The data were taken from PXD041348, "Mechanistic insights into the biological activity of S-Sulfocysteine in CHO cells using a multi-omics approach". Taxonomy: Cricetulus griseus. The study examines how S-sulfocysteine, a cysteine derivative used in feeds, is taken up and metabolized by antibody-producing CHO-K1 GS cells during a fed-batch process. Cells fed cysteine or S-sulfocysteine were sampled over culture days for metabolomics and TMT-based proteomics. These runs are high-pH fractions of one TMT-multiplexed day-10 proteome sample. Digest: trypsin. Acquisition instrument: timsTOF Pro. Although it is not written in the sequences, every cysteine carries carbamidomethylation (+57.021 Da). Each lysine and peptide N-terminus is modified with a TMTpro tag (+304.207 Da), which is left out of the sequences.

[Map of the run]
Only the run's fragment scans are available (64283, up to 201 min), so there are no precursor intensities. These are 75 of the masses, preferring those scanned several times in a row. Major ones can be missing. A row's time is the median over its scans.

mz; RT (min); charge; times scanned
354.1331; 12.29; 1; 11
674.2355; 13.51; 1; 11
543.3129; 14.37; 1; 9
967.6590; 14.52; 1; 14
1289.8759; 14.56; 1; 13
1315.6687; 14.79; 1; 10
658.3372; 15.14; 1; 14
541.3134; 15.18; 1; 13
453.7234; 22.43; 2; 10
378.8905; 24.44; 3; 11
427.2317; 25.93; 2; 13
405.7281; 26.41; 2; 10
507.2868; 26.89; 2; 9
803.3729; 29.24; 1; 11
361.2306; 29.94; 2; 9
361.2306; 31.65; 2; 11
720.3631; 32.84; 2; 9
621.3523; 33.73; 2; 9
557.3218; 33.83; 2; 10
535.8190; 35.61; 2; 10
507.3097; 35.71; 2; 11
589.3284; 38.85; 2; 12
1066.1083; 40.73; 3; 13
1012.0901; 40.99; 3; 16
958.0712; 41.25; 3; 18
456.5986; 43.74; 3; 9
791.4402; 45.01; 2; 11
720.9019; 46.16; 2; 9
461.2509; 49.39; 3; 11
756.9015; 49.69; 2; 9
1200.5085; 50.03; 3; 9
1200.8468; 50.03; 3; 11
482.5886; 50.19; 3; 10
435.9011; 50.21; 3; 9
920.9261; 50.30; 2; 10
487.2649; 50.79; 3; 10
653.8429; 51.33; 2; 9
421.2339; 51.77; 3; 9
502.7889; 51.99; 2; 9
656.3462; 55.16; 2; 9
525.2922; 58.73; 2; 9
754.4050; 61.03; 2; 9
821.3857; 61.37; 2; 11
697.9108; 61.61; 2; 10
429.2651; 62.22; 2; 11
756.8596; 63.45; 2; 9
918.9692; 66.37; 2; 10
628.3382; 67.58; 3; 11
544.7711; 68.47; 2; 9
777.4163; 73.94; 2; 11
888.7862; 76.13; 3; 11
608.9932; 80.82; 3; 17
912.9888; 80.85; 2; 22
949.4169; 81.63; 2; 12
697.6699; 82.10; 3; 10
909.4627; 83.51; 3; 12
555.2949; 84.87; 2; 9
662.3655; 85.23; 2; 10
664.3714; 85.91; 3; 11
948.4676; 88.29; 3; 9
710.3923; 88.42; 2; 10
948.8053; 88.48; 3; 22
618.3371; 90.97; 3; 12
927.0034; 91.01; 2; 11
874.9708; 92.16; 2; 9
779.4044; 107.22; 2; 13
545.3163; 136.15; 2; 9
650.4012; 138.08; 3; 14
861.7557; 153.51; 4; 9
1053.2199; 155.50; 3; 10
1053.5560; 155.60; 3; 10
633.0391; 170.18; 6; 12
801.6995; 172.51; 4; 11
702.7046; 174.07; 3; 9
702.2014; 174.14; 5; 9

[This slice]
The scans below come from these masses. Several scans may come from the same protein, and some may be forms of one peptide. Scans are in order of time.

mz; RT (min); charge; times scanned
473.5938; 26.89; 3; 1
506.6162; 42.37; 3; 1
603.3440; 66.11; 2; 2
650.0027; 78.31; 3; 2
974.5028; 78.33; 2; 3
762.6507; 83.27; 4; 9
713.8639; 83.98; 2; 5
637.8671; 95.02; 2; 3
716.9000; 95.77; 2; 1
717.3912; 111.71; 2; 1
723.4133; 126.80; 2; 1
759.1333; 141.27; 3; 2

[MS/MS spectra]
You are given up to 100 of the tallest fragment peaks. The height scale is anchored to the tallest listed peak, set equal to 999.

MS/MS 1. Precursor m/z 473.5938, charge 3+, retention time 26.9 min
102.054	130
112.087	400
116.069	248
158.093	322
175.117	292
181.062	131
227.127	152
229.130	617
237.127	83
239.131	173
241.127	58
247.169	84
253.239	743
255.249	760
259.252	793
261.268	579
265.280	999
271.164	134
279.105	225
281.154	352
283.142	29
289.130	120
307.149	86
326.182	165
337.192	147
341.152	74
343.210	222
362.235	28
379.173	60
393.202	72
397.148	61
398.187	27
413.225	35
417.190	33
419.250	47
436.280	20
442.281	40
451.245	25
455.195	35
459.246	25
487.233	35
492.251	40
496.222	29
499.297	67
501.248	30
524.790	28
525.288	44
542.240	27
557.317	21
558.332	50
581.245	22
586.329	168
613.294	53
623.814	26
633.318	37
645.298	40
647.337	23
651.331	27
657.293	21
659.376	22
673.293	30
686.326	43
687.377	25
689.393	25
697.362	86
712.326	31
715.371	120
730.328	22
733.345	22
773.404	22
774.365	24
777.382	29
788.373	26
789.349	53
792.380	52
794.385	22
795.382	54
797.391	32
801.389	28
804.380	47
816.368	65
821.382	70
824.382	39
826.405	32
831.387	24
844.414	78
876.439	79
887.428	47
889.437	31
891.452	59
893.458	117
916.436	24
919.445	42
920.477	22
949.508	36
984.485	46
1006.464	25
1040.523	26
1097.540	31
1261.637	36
Likeliest peptide: GGREESGVPAR (prob. 0.99)
Peak identities:
229.130 y2-NH3
112.087 imm R-NH3
158.093 y1-NH3
175.117 y1
343.210 y3
586.329 y6
326.182 y3-NH3
102.054 imm E
715.371 y7
697.362 y7-H2O
844.414 y8
499.297 y5
558.332 b3-NH3
419.250 b2
442.281 y4
492.251 y9-NH3++
826.405 y8-H2O
362.235 b1
1040.523 y10-NH3
687.377 b4-NH3
920.477 b6

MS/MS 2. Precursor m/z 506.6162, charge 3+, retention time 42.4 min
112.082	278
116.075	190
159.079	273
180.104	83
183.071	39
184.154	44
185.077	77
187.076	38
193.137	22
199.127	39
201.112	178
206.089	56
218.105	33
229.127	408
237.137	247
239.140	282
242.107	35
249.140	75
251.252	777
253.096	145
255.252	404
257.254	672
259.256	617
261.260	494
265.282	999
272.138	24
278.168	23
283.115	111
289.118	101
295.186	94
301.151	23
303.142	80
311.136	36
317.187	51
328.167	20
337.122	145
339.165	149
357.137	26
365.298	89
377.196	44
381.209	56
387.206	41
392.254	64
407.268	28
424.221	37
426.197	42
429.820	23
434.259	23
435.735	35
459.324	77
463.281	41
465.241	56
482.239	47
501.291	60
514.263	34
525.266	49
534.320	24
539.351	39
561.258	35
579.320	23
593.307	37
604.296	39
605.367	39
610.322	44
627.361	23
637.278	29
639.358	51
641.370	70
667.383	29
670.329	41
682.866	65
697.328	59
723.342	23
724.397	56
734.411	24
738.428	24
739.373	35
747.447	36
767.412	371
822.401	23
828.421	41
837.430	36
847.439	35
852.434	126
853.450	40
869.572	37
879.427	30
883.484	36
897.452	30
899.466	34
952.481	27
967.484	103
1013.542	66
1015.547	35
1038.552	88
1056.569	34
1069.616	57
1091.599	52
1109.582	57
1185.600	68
Likeliest peptide: unassigned

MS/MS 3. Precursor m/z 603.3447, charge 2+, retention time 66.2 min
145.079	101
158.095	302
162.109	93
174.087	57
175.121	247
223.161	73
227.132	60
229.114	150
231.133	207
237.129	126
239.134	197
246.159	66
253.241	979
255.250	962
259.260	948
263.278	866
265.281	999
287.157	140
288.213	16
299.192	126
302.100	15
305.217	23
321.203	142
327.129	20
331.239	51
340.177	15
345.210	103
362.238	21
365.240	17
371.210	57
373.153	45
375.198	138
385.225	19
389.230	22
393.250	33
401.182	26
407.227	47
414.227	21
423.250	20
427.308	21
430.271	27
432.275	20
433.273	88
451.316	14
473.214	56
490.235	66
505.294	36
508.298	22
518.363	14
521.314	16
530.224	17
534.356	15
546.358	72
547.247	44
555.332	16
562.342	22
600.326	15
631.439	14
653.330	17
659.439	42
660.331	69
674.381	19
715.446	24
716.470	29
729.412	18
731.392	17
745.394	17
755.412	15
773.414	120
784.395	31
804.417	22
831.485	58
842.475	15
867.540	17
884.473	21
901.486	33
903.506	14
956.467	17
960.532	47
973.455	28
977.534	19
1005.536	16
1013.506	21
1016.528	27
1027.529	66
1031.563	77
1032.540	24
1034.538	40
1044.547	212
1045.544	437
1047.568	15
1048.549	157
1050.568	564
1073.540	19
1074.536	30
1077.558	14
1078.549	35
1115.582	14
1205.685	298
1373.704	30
Likeliest peptide: QILGDEAR (prob. 0.85); other (prob. 0.15)
Peak identities:
158.095 y1-NH3
1205.685 p
175.121 y1
375.198 y3
773.414 y7
433.273 b1
1031.563 b7
546.358 b2
660.331 y6
246.159 y2
831.485 b5
960.532 b6
547.247 y5
659.439 b3
716.470 b4
305.217 intact tag
530.224 y5-NH3
755.412 y7-H2O
631.439 a3
518.363 a2

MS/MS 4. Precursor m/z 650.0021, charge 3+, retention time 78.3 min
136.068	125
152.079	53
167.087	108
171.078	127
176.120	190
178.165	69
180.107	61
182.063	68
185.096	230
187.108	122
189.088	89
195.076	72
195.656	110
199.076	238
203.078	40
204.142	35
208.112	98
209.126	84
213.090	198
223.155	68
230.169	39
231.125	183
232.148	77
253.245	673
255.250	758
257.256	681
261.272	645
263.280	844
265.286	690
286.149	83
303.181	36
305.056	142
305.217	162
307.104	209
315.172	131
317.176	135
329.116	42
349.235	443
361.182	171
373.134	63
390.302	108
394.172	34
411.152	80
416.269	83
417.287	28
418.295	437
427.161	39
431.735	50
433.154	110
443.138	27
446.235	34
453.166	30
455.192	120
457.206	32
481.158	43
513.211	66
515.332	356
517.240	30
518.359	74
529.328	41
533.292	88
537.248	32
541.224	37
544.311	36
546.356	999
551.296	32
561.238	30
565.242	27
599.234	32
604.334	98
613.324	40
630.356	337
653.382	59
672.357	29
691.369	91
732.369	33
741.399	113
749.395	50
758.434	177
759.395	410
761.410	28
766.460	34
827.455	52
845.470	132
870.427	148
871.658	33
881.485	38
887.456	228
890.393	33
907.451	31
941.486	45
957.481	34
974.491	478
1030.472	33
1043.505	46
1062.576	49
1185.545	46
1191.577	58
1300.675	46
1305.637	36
Likeliest peptide: IQPDSESQEDVIQR (prob. 0.99)
Peak identities:
546.356 b2
974.491 y8
418.295 b1
759.395 y6
515.332 y4
630.356 y5
887.456 y7
758.434 b4
870.427 y7-NH3
845.470 b5
741.399 b4-NH3
390.302 a1
286.149 y2-NH3
416.269 y3
518.359 a2
373.134 internal-QED
827.455 b5-H2O
529.328 b2-NH3
613.324 y5-NH3
303.181 y2
957.481 b6-NH3
Further peaks fit a co-eluting peptide: NNASTDYDLSDK (3+), giving b3 604.334, y3 653.382, b4 691.369, y4 766.460, y5 881.485

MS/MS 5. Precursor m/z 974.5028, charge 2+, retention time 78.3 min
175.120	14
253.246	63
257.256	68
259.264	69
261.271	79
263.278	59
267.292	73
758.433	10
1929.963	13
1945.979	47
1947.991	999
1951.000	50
Likeliest peptide: IQPDSESQEDVIQR (prob. 0.60); other (prob. 0.40)
Peak identities:
1947.991 p
175.120 y1
758.433 b4

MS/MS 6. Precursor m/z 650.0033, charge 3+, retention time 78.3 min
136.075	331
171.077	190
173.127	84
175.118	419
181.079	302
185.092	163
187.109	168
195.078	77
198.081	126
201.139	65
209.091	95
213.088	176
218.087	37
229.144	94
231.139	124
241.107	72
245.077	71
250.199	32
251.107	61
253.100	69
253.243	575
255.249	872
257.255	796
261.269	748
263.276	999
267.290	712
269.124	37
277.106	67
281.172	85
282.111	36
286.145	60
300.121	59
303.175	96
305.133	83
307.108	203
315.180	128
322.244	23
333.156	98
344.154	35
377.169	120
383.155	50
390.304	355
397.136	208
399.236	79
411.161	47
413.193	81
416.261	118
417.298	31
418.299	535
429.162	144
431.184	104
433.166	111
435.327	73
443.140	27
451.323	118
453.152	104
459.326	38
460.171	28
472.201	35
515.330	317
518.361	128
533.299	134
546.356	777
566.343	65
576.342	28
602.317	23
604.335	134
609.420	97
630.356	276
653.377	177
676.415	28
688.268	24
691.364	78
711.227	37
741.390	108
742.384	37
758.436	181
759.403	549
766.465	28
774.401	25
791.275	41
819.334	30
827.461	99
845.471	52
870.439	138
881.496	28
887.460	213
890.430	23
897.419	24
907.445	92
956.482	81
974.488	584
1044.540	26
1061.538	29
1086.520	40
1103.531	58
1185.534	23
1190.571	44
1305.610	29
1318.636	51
The same precursor as scan 4 and at about the same time. Recurring here: scan 4's b5, y2, y3, y4, y5, y6, y7 and y8.
Likeliest peptide: IQPDSESQEDVIQR (prob. 0.99)
Peak identities:
546.356 b2
974.488 y8
759.403 y6
418.299 b1
175.118 y1
390.304 a1
515.330 y4
630.356 y5
887.460 y7
758.436 b4
429.162 internal-PDSE
870.439 y7-NH3
518.361 a2
416.261 y3
741.390 y6-H2O
827.461 b5-H2O
303.175 y2
956.482 b6-H2O
399.236 y3-NH3
300.121 internal-PDS
1103.531 y9
845.471 b5
1318.636 b9
1190.571 y10
1086.520 y9-NH3
742.384 y6-NH3
472.201 internal-QEDV
1305.610 y11
1061.538 b7
Further peaks fit a co-eluting peptide: NNASTDYDLSDK (3+), giving y1 451.323, b2 533.299, y2 566.343, b3 604.335, y3 653.377, b4 691.364, y4 766.465, b6 907.445, b8 1185.534

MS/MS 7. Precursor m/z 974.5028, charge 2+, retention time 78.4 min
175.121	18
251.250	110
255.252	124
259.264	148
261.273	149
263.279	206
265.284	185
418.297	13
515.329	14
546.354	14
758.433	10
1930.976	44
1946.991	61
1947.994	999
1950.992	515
The same neutral mass as scan 6, in a different charge state and at about the same time. Shared peaks include scan 6's b1, b2, b4, y1 and y4.
Likeliest peptide: IQPDSESQEDVIQR (prob. 0.90)
Peak identities:
1947.994 p
175.121 y1
515.329 y4
546.354 b2
418.297 b1
758.433 b4

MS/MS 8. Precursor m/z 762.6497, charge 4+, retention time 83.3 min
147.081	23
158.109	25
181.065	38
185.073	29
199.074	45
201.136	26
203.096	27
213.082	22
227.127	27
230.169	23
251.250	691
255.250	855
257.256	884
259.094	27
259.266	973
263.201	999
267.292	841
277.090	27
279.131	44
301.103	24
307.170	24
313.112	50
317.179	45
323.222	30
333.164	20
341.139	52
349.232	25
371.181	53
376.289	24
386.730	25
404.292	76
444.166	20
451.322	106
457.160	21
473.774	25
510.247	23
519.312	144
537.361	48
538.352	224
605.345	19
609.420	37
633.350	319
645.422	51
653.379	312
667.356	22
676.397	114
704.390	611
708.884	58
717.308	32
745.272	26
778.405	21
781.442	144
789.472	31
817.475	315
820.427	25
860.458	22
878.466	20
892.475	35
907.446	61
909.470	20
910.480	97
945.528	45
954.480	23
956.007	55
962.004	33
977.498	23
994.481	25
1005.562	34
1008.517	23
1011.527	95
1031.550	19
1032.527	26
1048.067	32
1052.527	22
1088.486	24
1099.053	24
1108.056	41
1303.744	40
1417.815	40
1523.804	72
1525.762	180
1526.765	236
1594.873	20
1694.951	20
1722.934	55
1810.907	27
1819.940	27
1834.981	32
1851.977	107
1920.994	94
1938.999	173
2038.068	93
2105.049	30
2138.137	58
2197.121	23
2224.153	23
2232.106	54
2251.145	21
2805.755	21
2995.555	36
Likeliest peptide: none found

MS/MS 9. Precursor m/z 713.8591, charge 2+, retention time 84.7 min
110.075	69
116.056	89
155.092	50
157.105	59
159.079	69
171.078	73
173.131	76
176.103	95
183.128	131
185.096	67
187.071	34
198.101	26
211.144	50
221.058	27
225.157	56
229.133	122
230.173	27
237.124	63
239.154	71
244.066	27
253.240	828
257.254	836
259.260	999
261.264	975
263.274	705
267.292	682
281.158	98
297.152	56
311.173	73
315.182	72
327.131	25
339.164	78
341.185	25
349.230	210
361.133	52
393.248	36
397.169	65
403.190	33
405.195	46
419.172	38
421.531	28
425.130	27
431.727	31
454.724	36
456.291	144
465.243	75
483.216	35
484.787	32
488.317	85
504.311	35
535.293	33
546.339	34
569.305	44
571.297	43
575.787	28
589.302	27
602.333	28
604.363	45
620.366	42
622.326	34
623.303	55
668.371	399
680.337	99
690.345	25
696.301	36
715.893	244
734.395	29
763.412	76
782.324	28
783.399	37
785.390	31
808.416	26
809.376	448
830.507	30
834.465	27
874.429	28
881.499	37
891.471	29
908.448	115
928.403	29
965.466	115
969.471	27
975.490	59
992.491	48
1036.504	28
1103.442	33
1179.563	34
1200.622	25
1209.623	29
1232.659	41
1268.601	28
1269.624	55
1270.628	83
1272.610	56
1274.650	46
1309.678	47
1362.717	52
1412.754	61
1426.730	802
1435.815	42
Likeliest peptide: CTGGEVGATSAL (prob. 0.70); other (prob. 0.30)
Peak identities:
809.376 b5
908.448 b6
965.466 b7
680.337 b4
465.243 b1
1036.504 b8

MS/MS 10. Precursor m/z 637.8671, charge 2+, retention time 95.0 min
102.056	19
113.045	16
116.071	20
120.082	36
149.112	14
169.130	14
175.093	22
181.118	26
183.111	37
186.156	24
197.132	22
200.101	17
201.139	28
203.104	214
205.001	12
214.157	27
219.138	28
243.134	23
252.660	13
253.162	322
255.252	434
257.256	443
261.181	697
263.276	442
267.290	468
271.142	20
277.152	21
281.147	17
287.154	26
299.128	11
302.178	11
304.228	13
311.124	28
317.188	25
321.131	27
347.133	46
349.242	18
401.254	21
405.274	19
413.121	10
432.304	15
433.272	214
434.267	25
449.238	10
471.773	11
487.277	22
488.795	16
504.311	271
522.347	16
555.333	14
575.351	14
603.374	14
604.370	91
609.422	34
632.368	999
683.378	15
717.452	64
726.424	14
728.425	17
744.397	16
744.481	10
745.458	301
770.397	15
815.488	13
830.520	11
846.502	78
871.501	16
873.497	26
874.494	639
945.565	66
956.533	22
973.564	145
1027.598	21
Likeliest peptide: QAQIEVVPS (prob. 0.99)
Peak identities:
632.368 b3
874.494 b5
745.458 b4
504.311 b2
433.272 b1
203.104 y2
973.564 b6
604.370 a3
846.502 a5
945.565 a6
243.134 internal-IE
487.277 b2-NH3
956.533 b6-NH3
405.274 a1
102.056 imm E
728.425 b4-NH3
200.101 internal-AQ

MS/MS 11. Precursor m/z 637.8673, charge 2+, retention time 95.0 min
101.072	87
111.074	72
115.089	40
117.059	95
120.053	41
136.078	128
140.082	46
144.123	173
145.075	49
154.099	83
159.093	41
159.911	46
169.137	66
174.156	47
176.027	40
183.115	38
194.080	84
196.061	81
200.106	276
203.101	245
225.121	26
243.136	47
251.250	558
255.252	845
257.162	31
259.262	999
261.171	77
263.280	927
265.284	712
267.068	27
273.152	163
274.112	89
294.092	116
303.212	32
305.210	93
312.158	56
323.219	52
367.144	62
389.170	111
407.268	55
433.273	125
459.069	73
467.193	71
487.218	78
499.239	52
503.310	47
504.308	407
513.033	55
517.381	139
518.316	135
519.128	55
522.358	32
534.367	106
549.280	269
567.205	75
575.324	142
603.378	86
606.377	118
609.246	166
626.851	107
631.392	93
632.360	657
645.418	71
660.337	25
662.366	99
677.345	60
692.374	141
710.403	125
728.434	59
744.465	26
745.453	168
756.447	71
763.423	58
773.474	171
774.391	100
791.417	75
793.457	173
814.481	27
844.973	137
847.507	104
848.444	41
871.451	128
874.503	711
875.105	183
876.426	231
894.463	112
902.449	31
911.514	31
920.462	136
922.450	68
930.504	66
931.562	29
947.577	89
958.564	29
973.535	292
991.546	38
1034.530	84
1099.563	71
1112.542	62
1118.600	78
The same precursor as scan 10 and at about the same time. Recurring here: scan 10's b1, b2, b3, b4, b5 and y2.
Likeliest peptide: QAQIEVVPS (prob. 0.95)
Peak identities:
874.503 b5
632.360 b3
504.308 b2
203.101 y2
745.453 b4
433.273 b1
101.072 imm Q
728.434 b4-NH3

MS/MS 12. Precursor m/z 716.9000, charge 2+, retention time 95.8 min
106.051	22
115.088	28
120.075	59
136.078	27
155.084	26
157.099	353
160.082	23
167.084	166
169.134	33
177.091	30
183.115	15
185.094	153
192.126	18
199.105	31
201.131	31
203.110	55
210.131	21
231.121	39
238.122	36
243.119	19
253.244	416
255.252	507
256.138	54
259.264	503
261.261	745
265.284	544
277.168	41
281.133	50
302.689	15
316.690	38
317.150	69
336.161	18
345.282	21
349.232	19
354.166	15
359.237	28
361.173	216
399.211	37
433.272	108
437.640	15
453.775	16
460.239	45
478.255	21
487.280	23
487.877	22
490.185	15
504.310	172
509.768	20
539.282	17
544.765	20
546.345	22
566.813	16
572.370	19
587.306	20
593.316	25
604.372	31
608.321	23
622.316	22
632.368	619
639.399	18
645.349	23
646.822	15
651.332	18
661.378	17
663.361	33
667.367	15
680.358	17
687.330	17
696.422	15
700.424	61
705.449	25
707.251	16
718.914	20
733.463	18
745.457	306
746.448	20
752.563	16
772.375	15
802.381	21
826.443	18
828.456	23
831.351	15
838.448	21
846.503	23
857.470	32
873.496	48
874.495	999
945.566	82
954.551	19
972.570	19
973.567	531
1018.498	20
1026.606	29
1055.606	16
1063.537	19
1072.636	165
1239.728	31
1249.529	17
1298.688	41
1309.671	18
Against scan 11, the neutral mass is about 158.07 Da heavier. Recurring here: scan 11's b1, b2, b3, b4 and b5. Shifted by that mass: that scan's y2 to 361.173 (y4 here).
Likeliest peptide: QAQIEVVPSAS (prob. 0.99)
Peak identities:
874.495 b5
632.368 b3
973.567 b6
745.457 b4
361.173 y4
504.310 b2
1072.636 b7
433.272 b1
945.566 a6
460.239 y5
857.470 b5-NH3
604.372 a3
846.503 a5
487.280 b2-NH3
106.051 y1
1055.606 b7-NH3

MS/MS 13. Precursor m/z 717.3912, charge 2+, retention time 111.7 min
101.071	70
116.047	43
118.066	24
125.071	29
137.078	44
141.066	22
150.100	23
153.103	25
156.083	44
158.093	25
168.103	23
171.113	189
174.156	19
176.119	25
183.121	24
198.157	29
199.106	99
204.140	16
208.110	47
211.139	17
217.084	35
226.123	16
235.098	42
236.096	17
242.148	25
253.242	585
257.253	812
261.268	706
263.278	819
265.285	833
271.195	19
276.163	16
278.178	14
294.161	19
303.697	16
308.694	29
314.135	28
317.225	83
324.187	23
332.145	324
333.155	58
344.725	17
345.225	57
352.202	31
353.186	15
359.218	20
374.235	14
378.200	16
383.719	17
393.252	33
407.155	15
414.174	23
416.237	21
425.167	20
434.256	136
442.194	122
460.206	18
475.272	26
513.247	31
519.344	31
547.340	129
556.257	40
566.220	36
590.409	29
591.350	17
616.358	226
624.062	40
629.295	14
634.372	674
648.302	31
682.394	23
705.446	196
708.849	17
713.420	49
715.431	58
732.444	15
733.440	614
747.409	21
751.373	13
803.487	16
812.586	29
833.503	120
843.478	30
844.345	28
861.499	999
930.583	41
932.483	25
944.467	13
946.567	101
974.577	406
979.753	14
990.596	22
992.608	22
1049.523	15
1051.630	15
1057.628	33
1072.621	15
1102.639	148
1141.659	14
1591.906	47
Likeliest peptide: ELSVQLQPTD (prob. 0.99)
Peak identities:
861.499 b5
634.372 b3
733.440 b4
974.577 b6
332.145 y3
616.358 b3-H2O
705.446 a4
1102.639 b7
434.256 b1
547.340 b2
442.194 y4-H2O
833.503 a5
101.071 imm Q
715.431 b4-H2O
556.257 y5-NH3
217.084 y2-H2O
519.344 a2
314.135 y3-H2O
460.206 y4

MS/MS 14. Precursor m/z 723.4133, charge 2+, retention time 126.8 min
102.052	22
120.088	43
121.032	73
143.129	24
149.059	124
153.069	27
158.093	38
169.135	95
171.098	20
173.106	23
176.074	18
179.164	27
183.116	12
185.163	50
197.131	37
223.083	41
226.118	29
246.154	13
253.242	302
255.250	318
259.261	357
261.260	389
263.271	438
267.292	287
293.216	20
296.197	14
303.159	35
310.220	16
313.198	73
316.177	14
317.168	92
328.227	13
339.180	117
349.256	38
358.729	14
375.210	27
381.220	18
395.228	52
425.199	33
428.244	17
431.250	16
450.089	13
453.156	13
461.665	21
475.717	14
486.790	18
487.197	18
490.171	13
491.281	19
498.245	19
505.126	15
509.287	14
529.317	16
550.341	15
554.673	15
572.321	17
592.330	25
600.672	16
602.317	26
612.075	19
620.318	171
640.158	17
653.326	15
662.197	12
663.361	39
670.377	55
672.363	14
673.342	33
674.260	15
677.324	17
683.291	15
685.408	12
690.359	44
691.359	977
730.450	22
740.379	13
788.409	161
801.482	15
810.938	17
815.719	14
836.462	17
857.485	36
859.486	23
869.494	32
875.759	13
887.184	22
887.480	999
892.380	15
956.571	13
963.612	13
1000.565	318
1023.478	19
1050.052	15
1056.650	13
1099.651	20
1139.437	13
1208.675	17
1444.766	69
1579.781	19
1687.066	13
Likeliest peptide: GEEAPVIVGSAL (prob. 0.95)
Peak identities:
887.480 b6
691.359 b4
1000.565 b7
620.318 b3
788.409 b5
663.361 a4
673.342 b4-H2O
602.317 b3-H2O
592.330 a3
859.486 a6
1099.651 b8
491.281 b2
428.244 y5-H2O

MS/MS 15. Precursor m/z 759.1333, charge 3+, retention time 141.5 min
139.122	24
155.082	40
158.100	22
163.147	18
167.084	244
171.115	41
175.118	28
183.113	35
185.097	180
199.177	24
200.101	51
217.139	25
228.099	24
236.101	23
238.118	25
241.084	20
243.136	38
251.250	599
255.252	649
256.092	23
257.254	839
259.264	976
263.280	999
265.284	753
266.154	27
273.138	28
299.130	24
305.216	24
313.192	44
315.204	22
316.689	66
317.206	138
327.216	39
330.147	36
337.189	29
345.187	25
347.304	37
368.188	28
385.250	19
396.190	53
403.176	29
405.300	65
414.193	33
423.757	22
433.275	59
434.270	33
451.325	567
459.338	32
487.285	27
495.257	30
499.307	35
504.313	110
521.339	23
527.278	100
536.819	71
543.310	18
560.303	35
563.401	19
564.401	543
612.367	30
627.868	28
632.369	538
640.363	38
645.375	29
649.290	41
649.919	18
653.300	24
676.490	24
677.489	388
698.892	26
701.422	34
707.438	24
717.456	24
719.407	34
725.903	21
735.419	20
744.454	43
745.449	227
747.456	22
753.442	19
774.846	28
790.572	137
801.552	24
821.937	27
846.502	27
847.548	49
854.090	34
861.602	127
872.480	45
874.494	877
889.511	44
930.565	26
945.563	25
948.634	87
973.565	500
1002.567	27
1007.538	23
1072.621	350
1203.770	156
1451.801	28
Compared with scan 12, the neutral mass is about 842.59 Da heavier. Recurring here: scan 12's b1, b2, b3, b4, b5, b6 and b7. Shifted by that mass: that scan's y1 to 948.634 (y6 here), y4 to 1203.770 (y9 here).
Likeliest peptide: QAQIEVVPSASALIIK (prob. 0.99)
Peak identities:
874.494 b5
451.325 y1
564.401 y2
632.369 b3
973.565 b6
677.489 y3
1072.621 b7
745.449 b4
1203.770 y9
790.572 y4
861.602 y5
504.313 b2
948.634 y6
433.275 b1
846.502 a5
487.285 b2-NH3
945.563 a6
305.216 intact tag
717.456 a4

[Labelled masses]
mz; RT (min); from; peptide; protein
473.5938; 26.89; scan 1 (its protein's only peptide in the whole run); GGREESGVPAR; Equilibrative nucleoside transporter 1 isoform X7 (A0A9J7EWK3) (rests on one peptide)
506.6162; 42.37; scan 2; unlabelled; -
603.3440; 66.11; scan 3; QILGDEAR; Mogs
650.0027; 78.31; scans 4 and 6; IQPDSESQEDVIQR; BH3-interacting domain death agonist (A0A8C2QKZ7)
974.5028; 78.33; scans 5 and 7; IQPDSESQEDVIQR; BH3-interacting domain death agonist (A0A8C2QKZ7)
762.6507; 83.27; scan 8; unlabelled; -
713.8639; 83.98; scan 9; CTGGEVGATSAL (uncertain); Rpl12, if the peptide is right
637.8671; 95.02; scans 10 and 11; QAQIEVVPS; Rpl12
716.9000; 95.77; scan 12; QAQIEVVPSAS; Rpl12
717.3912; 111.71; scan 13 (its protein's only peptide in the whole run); ELSVQLQPTD; Ribonucleoprotein PTB-binding 1 (G3H6D0) (rests on one peptide)
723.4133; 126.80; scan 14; GEEAPVIVGSAL; Elongation factor Tu (A0A061IAR7)
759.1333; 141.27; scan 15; QAQIEVVPSASALIIK; Rpl12

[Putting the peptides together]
- Scans 10, 11, 12 and 15: 3 peptides of Large ribosomal subunit protein uL11 (Rpl12, A0A8C2M6V3). These scans cover residues 68-83 of its 172 residues. Scan 9 may belong here too.